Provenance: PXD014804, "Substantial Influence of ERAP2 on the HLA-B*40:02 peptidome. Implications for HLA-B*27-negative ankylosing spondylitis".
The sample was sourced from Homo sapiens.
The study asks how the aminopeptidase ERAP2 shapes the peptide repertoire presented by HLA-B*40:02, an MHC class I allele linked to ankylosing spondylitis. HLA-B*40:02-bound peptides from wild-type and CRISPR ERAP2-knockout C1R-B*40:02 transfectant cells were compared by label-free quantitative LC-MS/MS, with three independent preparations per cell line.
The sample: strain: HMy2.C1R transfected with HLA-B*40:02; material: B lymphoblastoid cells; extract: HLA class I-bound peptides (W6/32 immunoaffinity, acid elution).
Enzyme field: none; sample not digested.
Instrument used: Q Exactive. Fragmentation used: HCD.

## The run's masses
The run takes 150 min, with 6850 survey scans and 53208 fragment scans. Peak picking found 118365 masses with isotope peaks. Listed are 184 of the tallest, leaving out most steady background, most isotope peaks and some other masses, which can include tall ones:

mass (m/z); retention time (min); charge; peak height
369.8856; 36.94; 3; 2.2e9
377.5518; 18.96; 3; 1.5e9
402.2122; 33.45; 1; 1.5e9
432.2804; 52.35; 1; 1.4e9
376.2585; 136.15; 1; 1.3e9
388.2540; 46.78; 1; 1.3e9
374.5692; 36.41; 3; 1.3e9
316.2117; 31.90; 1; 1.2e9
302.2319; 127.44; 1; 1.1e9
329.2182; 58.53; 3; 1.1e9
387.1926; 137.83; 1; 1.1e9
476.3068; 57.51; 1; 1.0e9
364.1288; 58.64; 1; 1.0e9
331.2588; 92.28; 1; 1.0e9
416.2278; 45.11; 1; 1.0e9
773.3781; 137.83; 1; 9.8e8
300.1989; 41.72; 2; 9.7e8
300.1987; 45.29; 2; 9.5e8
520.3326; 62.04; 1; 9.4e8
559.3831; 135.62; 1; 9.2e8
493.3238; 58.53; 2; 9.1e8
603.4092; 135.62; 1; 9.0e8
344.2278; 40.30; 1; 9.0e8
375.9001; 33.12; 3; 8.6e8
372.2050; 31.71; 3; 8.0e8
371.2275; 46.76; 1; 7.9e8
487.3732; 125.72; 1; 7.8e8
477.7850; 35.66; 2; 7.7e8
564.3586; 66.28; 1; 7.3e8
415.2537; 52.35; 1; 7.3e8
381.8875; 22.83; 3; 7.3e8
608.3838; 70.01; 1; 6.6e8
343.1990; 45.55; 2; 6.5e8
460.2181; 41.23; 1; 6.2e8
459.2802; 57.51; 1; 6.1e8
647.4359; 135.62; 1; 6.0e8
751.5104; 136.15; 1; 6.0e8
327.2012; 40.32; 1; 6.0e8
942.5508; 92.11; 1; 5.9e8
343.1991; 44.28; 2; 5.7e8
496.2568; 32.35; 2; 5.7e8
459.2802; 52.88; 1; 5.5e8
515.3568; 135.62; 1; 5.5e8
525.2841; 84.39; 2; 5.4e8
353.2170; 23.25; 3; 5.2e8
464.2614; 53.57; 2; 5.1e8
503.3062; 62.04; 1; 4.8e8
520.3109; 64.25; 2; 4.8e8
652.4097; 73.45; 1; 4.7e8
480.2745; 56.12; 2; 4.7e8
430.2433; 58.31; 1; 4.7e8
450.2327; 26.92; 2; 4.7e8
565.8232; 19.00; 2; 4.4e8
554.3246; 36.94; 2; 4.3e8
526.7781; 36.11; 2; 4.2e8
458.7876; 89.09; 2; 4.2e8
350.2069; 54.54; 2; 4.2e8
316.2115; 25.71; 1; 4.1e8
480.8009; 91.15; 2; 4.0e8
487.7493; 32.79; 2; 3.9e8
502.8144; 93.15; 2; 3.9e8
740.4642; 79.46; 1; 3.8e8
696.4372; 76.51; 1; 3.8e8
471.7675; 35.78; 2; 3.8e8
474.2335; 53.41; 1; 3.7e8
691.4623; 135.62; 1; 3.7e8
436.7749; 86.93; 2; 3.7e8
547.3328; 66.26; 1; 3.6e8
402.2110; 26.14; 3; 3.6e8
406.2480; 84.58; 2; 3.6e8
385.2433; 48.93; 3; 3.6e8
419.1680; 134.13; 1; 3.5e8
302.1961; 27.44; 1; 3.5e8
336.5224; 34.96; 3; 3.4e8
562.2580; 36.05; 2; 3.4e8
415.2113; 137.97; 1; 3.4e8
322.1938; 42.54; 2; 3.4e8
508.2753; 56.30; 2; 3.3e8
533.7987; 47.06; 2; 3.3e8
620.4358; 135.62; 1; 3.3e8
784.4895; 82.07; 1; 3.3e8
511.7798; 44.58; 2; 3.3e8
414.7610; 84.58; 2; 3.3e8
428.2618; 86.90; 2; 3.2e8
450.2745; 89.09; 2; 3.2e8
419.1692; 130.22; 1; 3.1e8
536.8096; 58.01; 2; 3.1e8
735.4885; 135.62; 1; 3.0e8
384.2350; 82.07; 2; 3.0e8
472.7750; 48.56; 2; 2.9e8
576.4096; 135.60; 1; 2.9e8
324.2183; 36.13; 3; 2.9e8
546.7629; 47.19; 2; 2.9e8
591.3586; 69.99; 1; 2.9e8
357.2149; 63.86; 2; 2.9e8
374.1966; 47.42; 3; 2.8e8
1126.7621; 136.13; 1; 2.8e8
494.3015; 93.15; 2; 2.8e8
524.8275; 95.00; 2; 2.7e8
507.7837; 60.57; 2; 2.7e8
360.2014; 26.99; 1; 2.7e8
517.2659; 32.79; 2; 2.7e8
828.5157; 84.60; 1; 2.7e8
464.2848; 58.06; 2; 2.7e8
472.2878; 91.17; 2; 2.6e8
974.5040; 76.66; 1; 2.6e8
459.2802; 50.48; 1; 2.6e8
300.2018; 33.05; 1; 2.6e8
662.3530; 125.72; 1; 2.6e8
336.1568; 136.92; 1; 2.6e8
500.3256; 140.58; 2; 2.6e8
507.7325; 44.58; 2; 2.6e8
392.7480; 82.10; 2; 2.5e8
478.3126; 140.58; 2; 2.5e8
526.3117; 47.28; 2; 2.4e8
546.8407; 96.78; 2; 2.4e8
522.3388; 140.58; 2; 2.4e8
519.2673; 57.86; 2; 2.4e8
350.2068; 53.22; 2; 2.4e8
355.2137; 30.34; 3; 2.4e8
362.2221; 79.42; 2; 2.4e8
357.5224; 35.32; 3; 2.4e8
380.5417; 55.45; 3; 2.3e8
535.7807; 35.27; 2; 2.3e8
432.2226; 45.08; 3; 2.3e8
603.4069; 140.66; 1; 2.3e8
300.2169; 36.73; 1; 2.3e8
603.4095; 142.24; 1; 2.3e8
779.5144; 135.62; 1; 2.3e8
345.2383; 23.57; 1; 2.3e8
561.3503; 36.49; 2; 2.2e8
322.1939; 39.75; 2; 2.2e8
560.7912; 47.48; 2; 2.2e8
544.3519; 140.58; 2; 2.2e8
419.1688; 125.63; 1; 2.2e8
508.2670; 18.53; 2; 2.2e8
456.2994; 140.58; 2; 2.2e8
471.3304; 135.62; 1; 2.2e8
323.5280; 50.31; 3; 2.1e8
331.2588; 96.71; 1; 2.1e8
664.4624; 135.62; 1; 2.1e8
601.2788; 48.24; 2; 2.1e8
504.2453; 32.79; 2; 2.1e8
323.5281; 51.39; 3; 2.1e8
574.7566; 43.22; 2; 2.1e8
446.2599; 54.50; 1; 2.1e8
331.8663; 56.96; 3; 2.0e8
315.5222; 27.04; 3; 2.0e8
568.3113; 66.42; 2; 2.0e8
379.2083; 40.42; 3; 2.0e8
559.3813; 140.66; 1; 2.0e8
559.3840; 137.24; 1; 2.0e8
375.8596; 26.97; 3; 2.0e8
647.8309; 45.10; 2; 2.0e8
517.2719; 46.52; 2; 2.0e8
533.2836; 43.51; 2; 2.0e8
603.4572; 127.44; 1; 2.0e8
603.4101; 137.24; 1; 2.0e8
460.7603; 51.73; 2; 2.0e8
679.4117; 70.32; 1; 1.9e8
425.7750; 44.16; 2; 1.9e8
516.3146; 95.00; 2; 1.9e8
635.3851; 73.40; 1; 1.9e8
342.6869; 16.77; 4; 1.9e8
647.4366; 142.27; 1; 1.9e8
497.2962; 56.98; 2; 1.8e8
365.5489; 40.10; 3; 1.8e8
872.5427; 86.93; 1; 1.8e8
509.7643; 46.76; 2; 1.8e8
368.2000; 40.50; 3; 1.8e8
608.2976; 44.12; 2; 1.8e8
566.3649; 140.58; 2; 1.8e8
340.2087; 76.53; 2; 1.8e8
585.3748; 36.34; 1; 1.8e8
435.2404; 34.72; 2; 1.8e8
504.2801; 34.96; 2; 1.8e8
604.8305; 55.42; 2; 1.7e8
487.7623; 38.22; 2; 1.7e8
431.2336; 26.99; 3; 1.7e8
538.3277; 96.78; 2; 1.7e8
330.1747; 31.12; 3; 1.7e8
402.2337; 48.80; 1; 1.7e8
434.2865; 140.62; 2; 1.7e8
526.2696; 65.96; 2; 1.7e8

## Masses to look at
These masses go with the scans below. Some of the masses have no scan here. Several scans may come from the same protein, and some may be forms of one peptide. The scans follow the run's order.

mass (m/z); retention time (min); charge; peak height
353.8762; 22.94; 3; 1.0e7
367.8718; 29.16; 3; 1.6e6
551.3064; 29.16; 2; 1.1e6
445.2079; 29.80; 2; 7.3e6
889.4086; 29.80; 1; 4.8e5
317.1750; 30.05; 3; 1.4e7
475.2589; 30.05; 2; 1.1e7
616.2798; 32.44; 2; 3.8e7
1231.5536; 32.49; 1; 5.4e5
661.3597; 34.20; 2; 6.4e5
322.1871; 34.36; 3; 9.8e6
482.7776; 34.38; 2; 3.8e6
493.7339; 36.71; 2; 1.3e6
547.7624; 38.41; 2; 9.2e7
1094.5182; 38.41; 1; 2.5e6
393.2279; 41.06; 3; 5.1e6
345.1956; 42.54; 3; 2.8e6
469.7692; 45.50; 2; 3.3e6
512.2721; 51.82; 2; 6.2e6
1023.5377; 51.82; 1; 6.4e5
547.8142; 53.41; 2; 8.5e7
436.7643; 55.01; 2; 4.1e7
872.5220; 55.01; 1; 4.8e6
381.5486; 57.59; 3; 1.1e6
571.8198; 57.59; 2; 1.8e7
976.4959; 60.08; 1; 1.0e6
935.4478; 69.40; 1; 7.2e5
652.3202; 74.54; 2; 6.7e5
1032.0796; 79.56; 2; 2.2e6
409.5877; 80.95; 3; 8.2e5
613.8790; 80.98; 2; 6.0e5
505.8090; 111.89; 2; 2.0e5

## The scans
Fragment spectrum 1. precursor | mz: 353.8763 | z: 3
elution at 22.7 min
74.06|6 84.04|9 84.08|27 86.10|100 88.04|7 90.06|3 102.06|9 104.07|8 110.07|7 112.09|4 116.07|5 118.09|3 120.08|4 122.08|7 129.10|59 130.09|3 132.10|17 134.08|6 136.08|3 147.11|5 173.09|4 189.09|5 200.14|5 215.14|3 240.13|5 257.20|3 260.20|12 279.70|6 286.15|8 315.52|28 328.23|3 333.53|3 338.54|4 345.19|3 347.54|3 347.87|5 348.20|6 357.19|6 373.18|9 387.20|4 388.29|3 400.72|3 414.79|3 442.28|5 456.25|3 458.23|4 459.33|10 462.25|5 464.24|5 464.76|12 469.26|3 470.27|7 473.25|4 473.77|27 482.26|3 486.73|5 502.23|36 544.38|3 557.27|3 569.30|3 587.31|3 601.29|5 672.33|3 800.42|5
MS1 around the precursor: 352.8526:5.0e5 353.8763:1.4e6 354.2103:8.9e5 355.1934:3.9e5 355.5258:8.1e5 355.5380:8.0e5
Peptide matches:
1. RETDVAKKI, 99%
Assignments: T immonium 74.06 | E-H2O immonium 84.04 | K-NH3 immonium 84.08 | L/I immonium 86.10 | D immonium 88.04 | E immonium 102.06 | R-NH3 immonium 112.09 | y1 132.10 | int AK 200.14 | int KK 257.20 | y2 260.20 | y5++ 279.70 | b2 286.15 | int AKK 328.23 | precursor-H2O+++ 347.87 | precursor-NH3+++ 348.20 | b3 387.20 | y3 388.29 | b7++ 400.72 | b8-NH3++ 456.25 | y4 459.33 | b8++ 464.76 | b4 502.23 | b5 601.29 | b6 672.33 | b7 800.42

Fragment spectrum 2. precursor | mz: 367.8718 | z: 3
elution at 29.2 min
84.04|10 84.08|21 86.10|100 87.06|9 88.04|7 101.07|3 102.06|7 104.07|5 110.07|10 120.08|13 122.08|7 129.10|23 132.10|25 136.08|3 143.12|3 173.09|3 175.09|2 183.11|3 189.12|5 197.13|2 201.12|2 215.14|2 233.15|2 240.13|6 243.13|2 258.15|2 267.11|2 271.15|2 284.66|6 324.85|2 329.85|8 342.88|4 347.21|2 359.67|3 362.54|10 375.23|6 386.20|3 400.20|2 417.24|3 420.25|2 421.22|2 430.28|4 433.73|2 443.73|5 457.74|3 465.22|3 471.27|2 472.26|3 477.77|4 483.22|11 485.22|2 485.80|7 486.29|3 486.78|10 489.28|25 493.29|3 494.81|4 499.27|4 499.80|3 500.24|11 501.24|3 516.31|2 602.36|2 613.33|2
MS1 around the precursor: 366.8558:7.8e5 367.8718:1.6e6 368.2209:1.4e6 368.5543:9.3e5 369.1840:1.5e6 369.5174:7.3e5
Peptide matches:
1. KEAGNINRSL, 99%
Assignments: E-H2O immonium 84.04 | K-NH3 immonium 84.08 | L/I immonium 86.10 | N immonium 87.06 | E immonium 102.06 | y1 132.10 | y2-H2O 201.12 | b2-H2O 240.13 | b2 258.15 | int NR 271.15 | y3 375.23 | b4 386.20 | b8-NH3++ 433.73 | y4-H2O 471.27 | y4-NH3 472.26 | b5-NH3 483.22 | y4 489.28 | b5 500.24 | y5 602.36 | b6 613.33

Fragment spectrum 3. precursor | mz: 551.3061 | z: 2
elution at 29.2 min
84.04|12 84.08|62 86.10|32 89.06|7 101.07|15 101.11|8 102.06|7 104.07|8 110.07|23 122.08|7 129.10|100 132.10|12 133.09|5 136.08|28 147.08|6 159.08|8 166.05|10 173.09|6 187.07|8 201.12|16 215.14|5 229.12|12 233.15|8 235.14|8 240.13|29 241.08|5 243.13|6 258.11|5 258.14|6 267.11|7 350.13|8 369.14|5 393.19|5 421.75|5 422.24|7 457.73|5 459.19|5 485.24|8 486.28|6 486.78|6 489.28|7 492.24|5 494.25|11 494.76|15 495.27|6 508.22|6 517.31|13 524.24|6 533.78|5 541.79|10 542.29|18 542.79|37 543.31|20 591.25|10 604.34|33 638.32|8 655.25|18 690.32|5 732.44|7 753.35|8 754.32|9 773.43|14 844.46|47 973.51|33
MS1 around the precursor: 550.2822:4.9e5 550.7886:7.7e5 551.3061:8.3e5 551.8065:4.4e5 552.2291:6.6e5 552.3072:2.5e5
Same neutral mass as scan 2, in a different charge state and at about the same time. Recurring here: that scan's b2, y1 and y4.
Peptide matches:
1. KEAGNINRSL, 99%
Assignments: E-H2O immonium 84.04 | K-NH3 immonium 84.08 | L/I immonium 86.10 | a1 101.11 | E immonium 102.06 | y1 132.10 | y2-H2O 201.12 | b2-H2O 240.13 | int EAG 258.11 | b2 258.14 | y4 489.28 | precursor-NH3++ 542.79 | y7 773.43 | y8 844.46 | y9 973.51

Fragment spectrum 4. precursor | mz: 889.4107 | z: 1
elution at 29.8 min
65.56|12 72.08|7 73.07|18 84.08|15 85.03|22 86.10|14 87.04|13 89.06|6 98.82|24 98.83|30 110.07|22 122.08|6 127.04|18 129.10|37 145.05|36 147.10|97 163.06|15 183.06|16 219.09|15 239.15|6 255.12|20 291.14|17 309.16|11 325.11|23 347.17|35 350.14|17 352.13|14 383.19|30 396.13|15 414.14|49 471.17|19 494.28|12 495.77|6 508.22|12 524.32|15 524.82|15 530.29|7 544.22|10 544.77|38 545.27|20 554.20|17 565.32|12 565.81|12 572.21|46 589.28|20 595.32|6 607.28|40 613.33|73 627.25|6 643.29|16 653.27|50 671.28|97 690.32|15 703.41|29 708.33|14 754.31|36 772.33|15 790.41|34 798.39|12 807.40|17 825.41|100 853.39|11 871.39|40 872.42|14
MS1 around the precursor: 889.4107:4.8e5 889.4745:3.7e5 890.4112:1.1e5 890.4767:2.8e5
Peptide matches:
1. M(+15.99)EHGTVTV, 99%
Assignments: V immonium 72.08 | H immonium 110.07 | b3-CH4SO 350.14 | b3 414.14 | b4 471.17 | b5-CH4SO 508.22 | a5 544.22 | b5-H2O 554.20 | b5 572.21 | y6-H2O 595.32 | b6-CH4SO 607.28 | y6 613.33 | a6 643.29 | b6-H2O 653.27 | b6 671.28 | b7-CH4SO 708.33 | b7-H2O 754.31 | b7 772.33 | precursor-CH4SO 825.41 | precursor-H2O 871.39

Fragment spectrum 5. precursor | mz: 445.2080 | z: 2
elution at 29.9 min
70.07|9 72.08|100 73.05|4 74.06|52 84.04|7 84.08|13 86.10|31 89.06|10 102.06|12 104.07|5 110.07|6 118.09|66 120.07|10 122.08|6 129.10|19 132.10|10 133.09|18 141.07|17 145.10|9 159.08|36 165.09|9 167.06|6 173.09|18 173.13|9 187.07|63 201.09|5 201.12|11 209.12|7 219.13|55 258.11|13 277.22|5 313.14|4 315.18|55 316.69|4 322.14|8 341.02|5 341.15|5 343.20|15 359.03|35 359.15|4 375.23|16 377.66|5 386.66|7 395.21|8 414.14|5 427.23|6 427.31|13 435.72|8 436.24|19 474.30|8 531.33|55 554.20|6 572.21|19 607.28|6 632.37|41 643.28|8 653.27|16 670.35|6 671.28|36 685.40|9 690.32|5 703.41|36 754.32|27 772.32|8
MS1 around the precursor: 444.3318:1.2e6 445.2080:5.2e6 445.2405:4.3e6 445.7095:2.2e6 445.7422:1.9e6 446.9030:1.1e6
Same neutral mass as scan 4, at another charge and at about the same time. The peaks in common include that scan's b3, b5, b6 and b7.
Peptide matches:
1. M(+15.99)EHGTVTV, 95%
Assignments: V immonium 72.08 | T immonium 74.06 | E-H2O immonium 84.04 | E immonium 102.06 | H immonium 110.07 | y1 118.09 | y2-H2O 201.12 | y2 219.13 | b7-H2O++ 377.66 | b7++ 386.66 | b3 414.14 | b5-H2O 554.20 | b5 572.21 | b6-CH4SO 607.28 | a6 643.28 | b6-H2O 653.27 | b6 671.28 | b7-H2O 754.32 | b7 772.32

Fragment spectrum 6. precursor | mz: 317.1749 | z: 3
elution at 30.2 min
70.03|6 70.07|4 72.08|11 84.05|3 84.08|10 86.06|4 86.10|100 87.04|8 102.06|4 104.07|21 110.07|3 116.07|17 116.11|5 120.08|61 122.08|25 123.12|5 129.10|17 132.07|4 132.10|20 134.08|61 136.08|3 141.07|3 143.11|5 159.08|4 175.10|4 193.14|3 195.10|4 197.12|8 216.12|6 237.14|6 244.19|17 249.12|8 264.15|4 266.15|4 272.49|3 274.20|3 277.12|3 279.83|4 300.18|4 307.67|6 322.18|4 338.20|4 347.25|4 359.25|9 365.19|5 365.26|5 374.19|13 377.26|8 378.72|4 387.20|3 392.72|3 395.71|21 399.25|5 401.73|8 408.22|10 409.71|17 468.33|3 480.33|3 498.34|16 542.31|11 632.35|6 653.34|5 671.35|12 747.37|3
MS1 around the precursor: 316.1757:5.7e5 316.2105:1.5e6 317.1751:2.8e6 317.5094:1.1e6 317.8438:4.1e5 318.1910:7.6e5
Peptide matches:
1. FERKADAL, 99%
Assignments: E-H2O immonium 84.05 | K-NH3 immonium 84.08 | L/I immonium 86.10 | E immonium 102.06 | F immonium 120.08 | y1 132.10 | a2 249.12 | b2 277.12 | b5-H2O++ 307.67 | b6-H2O++ 365.19 | b6++ 374.19 | y7-H2O++ 392.72 | y7++ 401.73 | b7++ 409.71 | b5 632.35 | b6 747.37

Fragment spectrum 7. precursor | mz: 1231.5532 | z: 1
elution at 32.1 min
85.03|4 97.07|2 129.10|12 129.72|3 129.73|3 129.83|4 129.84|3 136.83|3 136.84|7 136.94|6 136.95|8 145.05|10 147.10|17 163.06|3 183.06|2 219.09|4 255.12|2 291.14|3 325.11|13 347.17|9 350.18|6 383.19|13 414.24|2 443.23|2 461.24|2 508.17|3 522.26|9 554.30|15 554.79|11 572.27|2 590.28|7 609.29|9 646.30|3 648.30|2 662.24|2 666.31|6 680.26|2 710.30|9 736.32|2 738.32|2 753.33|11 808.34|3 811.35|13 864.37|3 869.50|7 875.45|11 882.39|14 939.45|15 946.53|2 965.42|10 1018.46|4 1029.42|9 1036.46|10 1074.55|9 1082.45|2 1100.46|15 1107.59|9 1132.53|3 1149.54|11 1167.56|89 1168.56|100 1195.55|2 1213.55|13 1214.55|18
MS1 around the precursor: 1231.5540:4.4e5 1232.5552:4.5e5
Peptide matches:
1. YEKTSGSEM(+15.99)AL, 99%
Assignments: y3 350.18 | b4 522.26 | b5 609.29 | b6-H2O 648.30 | b6 666.31 | y7 710.30 | b7-NH3 736.32 | b7 753.33 | y8 811.35 | b8-H2O 864.37 | y9-CH4SO 875.45 | b8 882.39 | y9 939.45 | b9-CH4SO 965.42 | b9 1029.42 | b10-CH4SO 1036.46 | b10-H2O 1082.45 | b10 1100.46 | precursor-CH4SO 1167.56 | precursor-CH4SO isotope 1168.56 | precursor-H2O 1213.55 | precursor-H2O isotope 1214.55

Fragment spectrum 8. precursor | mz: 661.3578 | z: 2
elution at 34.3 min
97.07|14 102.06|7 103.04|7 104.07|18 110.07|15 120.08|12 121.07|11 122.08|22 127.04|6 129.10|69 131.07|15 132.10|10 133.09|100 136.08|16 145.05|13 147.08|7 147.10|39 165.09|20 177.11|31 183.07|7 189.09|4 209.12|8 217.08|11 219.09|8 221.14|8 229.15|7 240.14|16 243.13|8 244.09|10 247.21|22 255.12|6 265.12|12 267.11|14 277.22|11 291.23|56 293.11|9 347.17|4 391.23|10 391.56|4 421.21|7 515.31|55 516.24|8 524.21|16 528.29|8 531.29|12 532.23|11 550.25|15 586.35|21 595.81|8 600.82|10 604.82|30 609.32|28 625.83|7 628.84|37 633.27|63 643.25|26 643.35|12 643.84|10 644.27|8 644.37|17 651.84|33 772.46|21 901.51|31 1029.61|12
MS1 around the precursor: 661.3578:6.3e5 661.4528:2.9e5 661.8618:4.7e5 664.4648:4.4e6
Peptide matches:
1. YEKEKLNERL, 99%
Assignments: E immonium 102.06 | y1 132.10 | Y immonium 136.08 | a2 265.12 | b2 293.11 | b3 421.21 | y8++ 515.31 | y4 531.29 | b4-H2O 532.23 | b4 550.25 | b9++ 595.81 | y5 644.37 | y6 772.46 | y7 901.51 | y8 1029.61

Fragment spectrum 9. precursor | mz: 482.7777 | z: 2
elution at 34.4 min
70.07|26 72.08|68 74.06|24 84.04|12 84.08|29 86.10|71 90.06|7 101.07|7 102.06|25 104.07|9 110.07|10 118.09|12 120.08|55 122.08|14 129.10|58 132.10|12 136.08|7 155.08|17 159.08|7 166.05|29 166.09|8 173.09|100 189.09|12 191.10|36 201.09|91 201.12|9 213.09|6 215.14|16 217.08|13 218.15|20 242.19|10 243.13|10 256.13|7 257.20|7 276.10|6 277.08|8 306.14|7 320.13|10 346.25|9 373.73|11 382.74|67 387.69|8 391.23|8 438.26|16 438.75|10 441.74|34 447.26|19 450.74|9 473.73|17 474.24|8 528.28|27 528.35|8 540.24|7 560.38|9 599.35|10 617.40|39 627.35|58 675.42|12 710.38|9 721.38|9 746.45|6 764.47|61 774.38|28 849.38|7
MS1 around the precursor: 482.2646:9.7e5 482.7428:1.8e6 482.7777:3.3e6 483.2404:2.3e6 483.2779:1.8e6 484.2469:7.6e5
Peptide matches:
1. AEFGTLKKA, 99%
Assignments: T immonium 74.06 | E-H2O immonium 84.04 | K-NH3 immonium 84.08 | L/I immonium 86.10 | y1 90.06 | E immonium 102.06 | F immonium 120.08 | int GT 159.08 | a2 173.09 | b2 201.09 | y2-NH3 201.12 | int TL 215.14 | y2 218.15 | int LK 242.19 | int KK 257.20 | int FGT 306.14 | y3 346.25 | y7-H2O++ 373.73 | y7++ 382.74 | b8++ 438.26 | y8++ 447.26 | y5 560.38 | y6 617.40 | y7-H2O 746.45 | y7 764.47

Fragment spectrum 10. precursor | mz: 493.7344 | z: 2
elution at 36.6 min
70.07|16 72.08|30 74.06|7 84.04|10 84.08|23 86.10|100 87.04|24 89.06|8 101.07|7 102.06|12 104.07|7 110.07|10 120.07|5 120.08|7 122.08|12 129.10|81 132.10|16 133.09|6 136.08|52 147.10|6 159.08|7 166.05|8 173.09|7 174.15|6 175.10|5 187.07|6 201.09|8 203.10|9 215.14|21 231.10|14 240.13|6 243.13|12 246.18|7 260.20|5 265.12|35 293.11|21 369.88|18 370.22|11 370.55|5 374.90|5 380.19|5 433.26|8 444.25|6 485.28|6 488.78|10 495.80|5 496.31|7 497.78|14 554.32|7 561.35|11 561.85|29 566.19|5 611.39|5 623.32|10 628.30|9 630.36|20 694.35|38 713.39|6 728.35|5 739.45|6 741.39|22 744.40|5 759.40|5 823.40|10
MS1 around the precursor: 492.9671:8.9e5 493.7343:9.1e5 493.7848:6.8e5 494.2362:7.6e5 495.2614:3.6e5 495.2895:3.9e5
Peptide matches:
1. YEASM(+15.99)TRL, 99%
Assignments: T immonium 74.06 | E-H2O immonium 84.04 | L/I immonium 86.10 | E immonium 102.06 | y1 132.10 | Y immonium 136.08 | a2 265.12 | b2 293.11 | y5 623.32 | y6-CH4SO 630.36 | y6 694.35 | y7-CH4SO 759.40 | y7 823.40

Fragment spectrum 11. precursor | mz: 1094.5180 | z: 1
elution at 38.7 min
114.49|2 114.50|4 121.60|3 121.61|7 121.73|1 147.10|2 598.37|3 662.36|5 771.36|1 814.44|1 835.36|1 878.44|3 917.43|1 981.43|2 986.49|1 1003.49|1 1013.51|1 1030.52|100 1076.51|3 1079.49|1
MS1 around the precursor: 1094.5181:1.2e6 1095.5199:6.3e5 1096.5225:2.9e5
Peptide matches:
1. SETDM(+15.99)VRQI, 90%
Assignments: y5-CH4SO 598.37 | y5 662.36 | b7-CH4SO 771.36 | y7-CH4SO 814.44 | b7 835.36 | y7 878.44 | precursor-CH4SO 1030.52 | precursor-H2O 1076.51

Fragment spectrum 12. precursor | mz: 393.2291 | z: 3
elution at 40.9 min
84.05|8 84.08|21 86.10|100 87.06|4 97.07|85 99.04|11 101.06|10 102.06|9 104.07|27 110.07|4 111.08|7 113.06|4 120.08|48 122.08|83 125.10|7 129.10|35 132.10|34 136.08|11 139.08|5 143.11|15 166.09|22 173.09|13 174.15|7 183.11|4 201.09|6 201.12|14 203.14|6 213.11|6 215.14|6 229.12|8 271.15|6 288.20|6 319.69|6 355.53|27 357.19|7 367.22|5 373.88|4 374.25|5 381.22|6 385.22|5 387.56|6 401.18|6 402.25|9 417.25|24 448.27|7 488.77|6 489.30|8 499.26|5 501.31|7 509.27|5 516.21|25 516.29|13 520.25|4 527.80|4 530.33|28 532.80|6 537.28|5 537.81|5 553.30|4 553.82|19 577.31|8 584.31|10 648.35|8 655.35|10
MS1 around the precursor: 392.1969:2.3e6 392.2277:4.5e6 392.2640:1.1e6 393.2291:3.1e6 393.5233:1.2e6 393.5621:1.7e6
Peptide matches:
1. AERYKLERL, 99%
Assignments: E-H2O immonium 84.05 | K-NH3 immonium 84.08 | L/I immonium 86.10 | E immonium 102.06 | y1 132.10 | Y immonium 136.08 | a2 173.09 | b2 201.09 | y2 288.20 | b3 357.19 | b6++ 381.22 | y6-H2O++ 402.25 | y3 417.25 | int RYK 448.27 | y7++ 489.30 | b4 520.25 | y4 530.33 | y8++ 553.82 | int ERYK 577.31 | b5 648.35

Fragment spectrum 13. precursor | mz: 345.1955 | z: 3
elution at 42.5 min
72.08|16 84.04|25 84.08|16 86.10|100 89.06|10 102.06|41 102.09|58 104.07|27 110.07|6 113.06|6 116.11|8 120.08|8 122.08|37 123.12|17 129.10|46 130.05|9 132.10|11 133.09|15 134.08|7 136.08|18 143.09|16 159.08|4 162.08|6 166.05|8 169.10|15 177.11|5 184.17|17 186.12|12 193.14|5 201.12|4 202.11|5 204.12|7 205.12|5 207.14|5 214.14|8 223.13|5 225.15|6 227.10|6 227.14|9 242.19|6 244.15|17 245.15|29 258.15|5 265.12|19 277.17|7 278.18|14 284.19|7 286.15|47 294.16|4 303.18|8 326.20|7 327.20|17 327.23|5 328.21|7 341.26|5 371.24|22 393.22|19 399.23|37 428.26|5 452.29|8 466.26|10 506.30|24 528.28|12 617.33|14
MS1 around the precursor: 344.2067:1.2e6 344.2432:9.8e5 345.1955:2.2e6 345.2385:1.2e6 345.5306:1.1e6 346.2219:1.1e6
Peptide matches:
1. REIELKVM(+15.99), 99%
Assignments: V immonium 72.08 | E-H2O immonium 84.04 | K-NH3 immonium 84.08 | L/I immonium 86.10 | E immonium 102.06 | y1 166.05 | y2-CH4SO 201.12 | a2 258.15 | y2 265.12 | b2 286.15 | int LKV 341.26 | a3 371.24 | y3 393.22 | b3 399.23 | y4 506.30 | b4 528.28 | y5-H2O 617.33

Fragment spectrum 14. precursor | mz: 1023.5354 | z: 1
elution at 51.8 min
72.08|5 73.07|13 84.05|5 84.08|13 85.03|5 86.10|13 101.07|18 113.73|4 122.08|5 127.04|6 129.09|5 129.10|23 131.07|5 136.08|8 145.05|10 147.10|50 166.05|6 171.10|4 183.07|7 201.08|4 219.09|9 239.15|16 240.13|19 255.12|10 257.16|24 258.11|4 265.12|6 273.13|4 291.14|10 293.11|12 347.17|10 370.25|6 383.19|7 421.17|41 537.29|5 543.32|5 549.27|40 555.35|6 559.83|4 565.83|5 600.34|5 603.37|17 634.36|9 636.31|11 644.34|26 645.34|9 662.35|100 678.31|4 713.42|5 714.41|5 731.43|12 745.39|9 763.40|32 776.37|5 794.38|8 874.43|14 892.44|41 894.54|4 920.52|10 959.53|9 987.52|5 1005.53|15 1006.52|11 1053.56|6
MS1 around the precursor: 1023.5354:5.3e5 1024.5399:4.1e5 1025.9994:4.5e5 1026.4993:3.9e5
Peptide matches:
1. YEQKITEL, 99%
Assignments: E-H2O immonium 84.05 | K-NH3 immonium 84.08 | L/I immonium 86.10 | Q immonium 101.07 | Y immonium 136.08 | int QK 257.16 | int EQ 258.11 | a2 265.12 | b2 293.11 | int QKI 370.25 | b3 421.17 | b4 549.27 | y5 603.37 | a5 634.36 | b5-H2O 644.34 | b5 662.35 | y6-H2O 713.42 | y6-NH3 714.41 | y6 731.43 | b6-H2O 745.39 | b6 763.40 | b7-H2O 874.43 | b7 892.44 | precursor-H2O 1005.53

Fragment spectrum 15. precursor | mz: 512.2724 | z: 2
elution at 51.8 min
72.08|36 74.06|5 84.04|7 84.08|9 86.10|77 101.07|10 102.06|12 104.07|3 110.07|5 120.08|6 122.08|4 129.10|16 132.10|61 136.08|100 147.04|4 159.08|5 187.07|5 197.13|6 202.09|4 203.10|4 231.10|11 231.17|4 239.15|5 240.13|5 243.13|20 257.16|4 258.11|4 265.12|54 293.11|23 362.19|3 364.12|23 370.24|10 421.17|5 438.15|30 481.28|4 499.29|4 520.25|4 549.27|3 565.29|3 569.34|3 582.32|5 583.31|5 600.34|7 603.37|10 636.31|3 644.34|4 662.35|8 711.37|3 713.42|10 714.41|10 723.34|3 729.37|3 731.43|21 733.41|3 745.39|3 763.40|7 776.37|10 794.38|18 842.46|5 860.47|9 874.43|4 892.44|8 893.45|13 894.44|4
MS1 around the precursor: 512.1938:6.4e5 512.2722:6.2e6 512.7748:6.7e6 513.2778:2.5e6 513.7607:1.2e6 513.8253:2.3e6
The same neutral mass as scan 14, in a different charge state and at about the same time. Shared peaks include scan 14's b2, b3, b4, b5, b6, b7, y5 and y6.
Peptide matches:
1. YEQKITEL, 99%
Assignments: T immonium 74.06 | E-H2O immonium 84.04 | K-NH3 immonium 84.08 | L/I immonium 86.10 | Q immonium 101.07 | E immonium 102.06 | y1 132.10 | Y immonium 136.08 | int TE-CO 203.10 | int TE 231.10 | y2-H2O 243.13 | int QK 257.16 | int EQ 258.11 | a2 265.12 | b2 293.11 | y3 362.19 | int QKI 370.24 | b3 421.17 | int EQKI 499.29 | b4 549.27 | y5 603.37 | b5-H2O 644.34 | b5 662.35 | y6-H2O 713.42 | y6-NH3 714.41 | y6 731.43 | b6-H2O 745.39 | b6 763.40 | y7-H2O 842.46 | y7 860.47 | b7-H2O 874.43 | b7 892.44

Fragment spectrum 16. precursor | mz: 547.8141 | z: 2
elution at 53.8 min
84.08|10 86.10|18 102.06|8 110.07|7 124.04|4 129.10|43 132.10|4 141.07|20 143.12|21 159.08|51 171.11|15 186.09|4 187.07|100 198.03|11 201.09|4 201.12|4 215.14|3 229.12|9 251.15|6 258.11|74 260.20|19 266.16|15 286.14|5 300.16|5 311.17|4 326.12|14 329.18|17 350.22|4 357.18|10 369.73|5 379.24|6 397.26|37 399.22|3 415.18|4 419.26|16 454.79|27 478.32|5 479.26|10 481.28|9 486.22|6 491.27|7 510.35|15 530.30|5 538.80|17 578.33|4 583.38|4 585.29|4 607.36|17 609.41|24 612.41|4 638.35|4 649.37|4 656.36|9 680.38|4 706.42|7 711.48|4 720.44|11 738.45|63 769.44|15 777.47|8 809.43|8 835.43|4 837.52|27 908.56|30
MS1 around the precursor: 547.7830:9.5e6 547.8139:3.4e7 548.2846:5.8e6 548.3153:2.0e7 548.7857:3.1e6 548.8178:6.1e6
Peptide matches:
1. GEAVEVIHKL, 99%
Assignments: K-NH3 immonium 84.08 | L/I immonium 86.10 | E immonium 102.06 | H immonium 110.07 | y1 132.10 | int AV-CO 143.12 | a2 159.08 | int AV 171.11 | b2 187.07 | int EA 201.09 | int VE-CO 201.12 | int VE 229.12 | int IH 251.15 | b3 258.11 | y2 260.20 | int HK 266.16 | int EAV 300.16 | a4 329.18 | int VIH 350.22 | b4 357.18 | y6++ 369.73 | y3-H2O 379.24 | y3 397.26 | int AVEV 399.22 | y7++ 419.26 | y8++ 454.79 | int VIHK 478.32 | int EVIH 479.26 | b5 486.22 | y4 510.35 | precursor-H2O++ 538.80 | b6 585.29 | y5 609.41 | y6-H2O 720.44 | y6 738.45 | b8 835.43 | y7 837.52 | y8 908.56

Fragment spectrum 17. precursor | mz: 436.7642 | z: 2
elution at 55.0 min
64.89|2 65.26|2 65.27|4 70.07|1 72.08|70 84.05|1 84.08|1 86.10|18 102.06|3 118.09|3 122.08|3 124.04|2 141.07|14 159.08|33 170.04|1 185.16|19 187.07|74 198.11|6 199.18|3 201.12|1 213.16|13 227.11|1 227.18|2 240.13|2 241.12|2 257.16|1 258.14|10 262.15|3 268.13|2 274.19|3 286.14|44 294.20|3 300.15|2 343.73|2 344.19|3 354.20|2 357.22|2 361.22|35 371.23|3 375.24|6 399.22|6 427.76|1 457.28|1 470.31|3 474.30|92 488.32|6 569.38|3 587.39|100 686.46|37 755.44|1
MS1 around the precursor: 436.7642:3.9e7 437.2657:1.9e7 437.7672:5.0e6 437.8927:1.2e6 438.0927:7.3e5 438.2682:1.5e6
Peptide matches:
1. GEVLISRV, 99%
Assignments: V immonium 72.08 | E-H2O immonium 84.05 | L/I immonium 86.10 | E immonium 102.06 | y1 118.09 | a2 159.08 | int VL-CO 185.16 | b2 187.07 | int LI-CO 199.18 | int IS 201.12 | int VL 213.16 | int LI 227.18 | y2-NH3 257.16 | a3 258.14 | b3-H2O 268.13 | y2 274.19 | b3 286.14 | y5++ 294.20 | y6++ 343.73 | y3-NH3 344.19 | int ISR 357.22 | y3 361.22 | a4 371.23 | b4 399.22 | precursor-H2O++ 427.76 | y4-NH3 457.28 | int LISR 470.31 | y4 474.30 | y5-H2O 569.38 | y5 587.39 | y6 686.46 | b7 755.44

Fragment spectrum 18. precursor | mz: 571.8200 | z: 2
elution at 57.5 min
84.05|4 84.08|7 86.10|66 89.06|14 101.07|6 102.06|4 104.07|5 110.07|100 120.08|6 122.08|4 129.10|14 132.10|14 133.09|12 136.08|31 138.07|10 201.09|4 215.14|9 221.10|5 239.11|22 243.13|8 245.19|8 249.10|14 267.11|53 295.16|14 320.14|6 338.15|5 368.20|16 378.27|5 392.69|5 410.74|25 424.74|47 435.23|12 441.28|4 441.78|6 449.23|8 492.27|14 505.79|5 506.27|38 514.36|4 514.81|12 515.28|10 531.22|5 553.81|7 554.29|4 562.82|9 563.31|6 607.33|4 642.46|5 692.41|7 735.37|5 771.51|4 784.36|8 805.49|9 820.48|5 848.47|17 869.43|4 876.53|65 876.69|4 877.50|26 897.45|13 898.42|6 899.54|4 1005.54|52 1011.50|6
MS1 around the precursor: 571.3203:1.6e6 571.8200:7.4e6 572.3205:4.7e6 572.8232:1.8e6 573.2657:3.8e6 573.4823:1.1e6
Peptide matches:
1. HEALRQIYL, 99%
Assignments: E-H2O immonium 84.05 | L/I immonium 86.10 | Q immonium 101.07 | E immonium 102.06 | H immonium 110.07 | y1 132.10 | Y immonium 136.08 | int EA 201.09 | a2 239.11 | b2-H2O 249.10 | b2 267.11 | y2 295.16 | b3-H2O 320.14 | b3 338.15 | b6++ 368.20 | b7++ 424.74 | b8++ 506.27 | precursor-H2O++ 562.82 | b5 607.33 | y5 692.41 | y6 805.49 | a7 820.48 | b7 848.47 | y7 876.53

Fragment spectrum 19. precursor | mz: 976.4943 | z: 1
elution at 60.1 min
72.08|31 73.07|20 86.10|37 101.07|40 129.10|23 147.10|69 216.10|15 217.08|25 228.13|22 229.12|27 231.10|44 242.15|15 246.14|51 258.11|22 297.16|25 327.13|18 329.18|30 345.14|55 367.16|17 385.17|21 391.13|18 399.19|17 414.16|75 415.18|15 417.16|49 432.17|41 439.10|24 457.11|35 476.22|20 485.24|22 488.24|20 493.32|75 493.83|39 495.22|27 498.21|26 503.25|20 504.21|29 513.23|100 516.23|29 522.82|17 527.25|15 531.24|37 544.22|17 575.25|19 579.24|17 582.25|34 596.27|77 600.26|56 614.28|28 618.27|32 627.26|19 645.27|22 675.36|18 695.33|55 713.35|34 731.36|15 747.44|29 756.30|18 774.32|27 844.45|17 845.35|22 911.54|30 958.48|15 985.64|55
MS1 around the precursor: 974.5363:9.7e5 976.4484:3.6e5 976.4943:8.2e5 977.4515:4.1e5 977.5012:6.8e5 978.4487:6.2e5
Peptide matches:
1. SEQSVSIQV, 99%
Assignments: V immonium 72.08 | L/I immonium 86.10 | Q immonium 101.07 | b2 217.08 | y2-H2O 228.13 | y2 246.14 | int SIQ 329.18 | b3 345.14 | b4-H2O 414.16 | b4 432.17 | a5 503.25 | b5-H2O 513.23 | b5 531.24 | b6-H2O 600.26 | b6 618.27 | b7-H2O 713.35 | b7 731.36 | precursor-H2O 958.48
Looks chimeric with: TEADVEEAL/1 at m/z 976.45, with b2 231.10 | b4 417.16 | b5 516.23 | b6 645.27 | b8 845.35

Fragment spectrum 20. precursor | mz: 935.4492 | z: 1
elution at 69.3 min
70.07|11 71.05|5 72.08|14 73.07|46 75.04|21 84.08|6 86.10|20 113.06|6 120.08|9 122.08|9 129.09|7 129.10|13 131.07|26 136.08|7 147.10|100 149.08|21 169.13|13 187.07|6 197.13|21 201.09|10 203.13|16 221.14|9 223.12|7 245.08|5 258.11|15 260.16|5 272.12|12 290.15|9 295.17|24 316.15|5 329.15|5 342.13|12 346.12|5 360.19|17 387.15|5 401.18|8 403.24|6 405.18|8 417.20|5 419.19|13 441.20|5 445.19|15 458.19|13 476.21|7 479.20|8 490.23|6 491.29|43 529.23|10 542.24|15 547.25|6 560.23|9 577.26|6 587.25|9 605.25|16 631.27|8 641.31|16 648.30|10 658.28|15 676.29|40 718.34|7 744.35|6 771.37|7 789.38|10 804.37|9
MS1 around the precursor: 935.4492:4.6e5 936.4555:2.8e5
Peptide matches:
1. GEAEAFAIGA, 99%
Assignments: L/I immonium 86.10 | F immonium 120.08 | b2 187.07 | b3 258.11 | y3 260.16 | b4 387.15 | b5 458.19 | a6 577.26 | b6-H2O 587.25 | b6 605.25 | a7 648.30 | b7-H2O 658.28 | b7 676.29 | b8-H2O 771.37 | b8 789.38

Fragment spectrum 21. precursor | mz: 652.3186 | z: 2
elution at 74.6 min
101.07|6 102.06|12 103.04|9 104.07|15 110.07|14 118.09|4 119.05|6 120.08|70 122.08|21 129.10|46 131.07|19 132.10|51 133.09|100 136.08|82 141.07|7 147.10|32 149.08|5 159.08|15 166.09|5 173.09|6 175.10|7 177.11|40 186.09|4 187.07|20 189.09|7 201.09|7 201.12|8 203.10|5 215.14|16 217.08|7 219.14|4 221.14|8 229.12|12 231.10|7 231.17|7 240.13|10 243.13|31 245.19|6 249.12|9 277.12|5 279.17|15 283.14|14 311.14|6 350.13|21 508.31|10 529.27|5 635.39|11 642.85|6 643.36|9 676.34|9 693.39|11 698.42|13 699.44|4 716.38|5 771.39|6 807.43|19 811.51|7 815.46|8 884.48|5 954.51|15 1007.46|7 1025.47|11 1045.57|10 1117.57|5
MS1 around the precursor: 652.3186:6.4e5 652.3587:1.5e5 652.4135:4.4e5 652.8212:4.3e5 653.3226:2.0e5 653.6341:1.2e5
Peptide matches:
1. GEYFNGQKTFL, 99%
Assignments: Q immonium 101.07 | E immonium 102.06 | F immonium 120.08 | y1 132.10 | Y immonium 136.08 | a2 159.08 | b2 187.07 | y2 279.17 | b3 350.13 | y4 508.31 | y6 693.39 | y7 807.43 | y8 954.51 | b9-H2O 1007.46 | b9 1025.47 | y9 1117.57

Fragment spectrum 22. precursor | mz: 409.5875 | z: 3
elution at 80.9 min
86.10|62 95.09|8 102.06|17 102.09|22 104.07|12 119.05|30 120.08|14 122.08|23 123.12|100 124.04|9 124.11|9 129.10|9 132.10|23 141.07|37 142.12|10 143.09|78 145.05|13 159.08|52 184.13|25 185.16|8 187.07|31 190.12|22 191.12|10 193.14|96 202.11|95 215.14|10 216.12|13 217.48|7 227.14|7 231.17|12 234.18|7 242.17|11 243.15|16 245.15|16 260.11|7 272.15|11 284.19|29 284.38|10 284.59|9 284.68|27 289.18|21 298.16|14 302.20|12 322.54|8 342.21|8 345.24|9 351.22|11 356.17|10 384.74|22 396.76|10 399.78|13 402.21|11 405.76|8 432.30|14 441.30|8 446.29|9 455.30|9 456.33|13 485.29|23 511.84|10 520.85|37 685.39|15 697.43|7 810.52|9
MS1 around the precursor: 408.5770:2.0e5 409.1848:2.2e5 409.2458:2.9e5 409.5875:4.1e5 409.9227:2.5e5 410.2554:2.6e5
Peptide matches:
1. GEELGRLKLVL, 99%
Assignments: L/I immonium 86.10 | E immonium 102.06 | y1 132.10 | a2 159.08 | b2 187.07 | y2 231.17 | y7++ 399.78 | y8++ 456.33 | y9-H2O++ 511.84 | y9++ 520.85

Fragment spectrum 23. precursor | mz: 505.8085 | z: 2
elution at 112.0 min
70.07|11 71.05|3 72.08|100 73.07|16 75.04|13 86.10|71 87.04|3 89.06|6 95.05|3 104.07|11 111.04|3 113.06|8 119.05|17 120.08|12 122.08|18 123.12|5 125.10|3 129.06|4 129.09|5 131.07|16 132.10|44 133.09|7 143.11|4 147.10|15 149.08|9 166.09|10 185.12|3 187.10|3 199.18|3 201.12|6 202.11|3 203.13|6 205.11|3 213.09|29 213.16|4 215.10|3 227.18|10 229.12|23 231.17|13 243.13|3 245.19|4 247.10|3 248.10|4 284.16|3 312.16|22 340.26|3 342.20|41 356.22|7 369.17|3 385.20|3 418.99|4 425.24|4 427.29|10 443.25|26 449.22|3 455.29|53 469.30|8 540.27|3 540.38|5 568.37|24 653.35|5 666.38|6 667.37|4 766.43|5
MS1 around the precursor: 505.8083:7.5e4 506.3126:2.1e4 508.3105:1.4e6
Peptide matches:
1. VEILIPDVL, 99%
Assignments: P immonium 70.07 | V immonium 72.08 | L/I immonium 86.10 | y1 132.10 | int IL-CO 199.18 | a2 201.12 | int PD 213.09 | y2-H2O 213.16 | int DV 215.10 | int IL 227.18 | b2 229.12 | y2 231.17 | int EI 243.13 | int PDV 312.16 | int ILI 340.26 | b3 342.20 | int EIL 356.22 | y4-H2O 425.24 | a4 427.29 | y4 443.25 | b4 455.29 | int EILI 469.30 | a5 540.38 | b5 568.37

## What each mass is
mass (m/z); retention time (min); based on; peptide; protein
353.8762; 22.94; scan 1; RETDVAKKI; POLR3A
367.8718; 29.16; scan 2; KEAGNINRSL; KIF15
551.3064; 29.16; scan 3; KEAGNINRSL; KIF15
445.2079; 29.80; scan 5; M(+15.99)EHGTVTV; CDC45
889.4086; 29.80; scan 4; M(+15.99)EHGTVTV; CDC45
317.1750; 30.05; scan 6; FERKADAL; ALYREF
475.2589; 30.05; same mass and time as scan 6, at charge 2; FERKADAL; ALYREF
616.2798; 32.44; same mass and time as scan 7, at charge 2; YEKTSGSEM(+15.99)AL; NCF1B (or a close relative)
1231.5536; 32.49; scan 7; YEKTSGSEM(+15.99)AL; NCF1B (or a close relative)
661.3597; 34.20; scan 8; YEKEKLNERL; HSPD1
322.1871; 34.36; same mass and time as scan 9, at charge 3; AEFGTLKKA; ALYREF
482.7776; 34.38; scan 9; AEFGTLKKA; ALYREF
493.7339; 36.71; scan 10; YEASM(+15.99)TRL; CPT1A
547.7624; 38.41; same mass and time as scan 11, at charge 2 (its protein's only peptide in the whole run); SETDM(+15.99)VRQI; VPS51 (rests on one peptide)
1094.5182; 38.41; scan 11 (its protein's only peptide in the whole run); SETDM(+15.99)VRQI; VPS51 (rests on one peptide)
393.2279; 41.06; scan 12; AERYKLERL; FLOT1
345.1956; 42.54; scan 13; REIELKVM(+15.99); U2SURP
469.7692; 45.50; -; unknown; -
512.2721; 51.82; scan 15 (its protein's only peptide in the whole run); YEQKITEL; TNIP1 (rests on one peptide)
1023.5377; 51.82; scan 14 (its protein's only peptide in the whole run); YEQKITEL; TNIP1 (rests on one peptide)
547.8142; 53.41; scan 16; GEAVEVIHKL; NCF1B (or a close relative)
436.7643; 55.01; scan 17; GEVLISRV; AP2M1
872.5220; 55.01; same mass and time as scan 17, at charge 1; GEVLISRV; AP2M1
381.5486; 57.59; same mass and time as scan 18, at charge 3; HEALRQIYL; CPT1A
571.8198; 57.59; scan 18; HEALRQIYL; CPT1A
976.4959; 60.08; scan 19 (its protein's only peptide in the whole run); SEQSVSIQV; ZNF551 (rests on one peptide)
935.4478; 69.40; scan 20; GEAEAFAIGA; FLOT1
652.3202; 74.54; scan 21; GEYFNGQKTFL; KLHDC4
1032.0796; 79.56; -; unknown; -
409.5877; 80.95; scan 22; GEELGRLKLVL; PSMD8
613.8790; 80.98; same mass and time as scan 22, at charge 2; GEELGRLKLVL; PSMD8
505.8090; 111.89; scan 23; VEILIPDVL; RFX2 (or a close relative)

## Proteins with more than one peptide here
- Scans 6 and 9: 2 peptides of THO complex subunit 4 (ALYREF, Q86V81). These scans cover residues 127-135 and 153-160 of its 257 residues.
- Scans 7 and 16: 2 peptides of Putative neutrophil cytosol factor 1B (NCF1B, A6NI72). These scans cover residues 168-178 and 251-260 of its 391 residues. Each could also come from a close relative.
- Scans 10 and 18: 2 peptides of Carnitine O-palmitoyltransferase 1, liver isoform (CPT1A, P50416). These scans cover residues 25-33 and 589-596 of its 773 residues.
- Scans 12 and 20: 2 peptides of Flotillin-1 (FLOT1, O75955). These scans cover residues 289-297 and 320-329 of its 427 residues.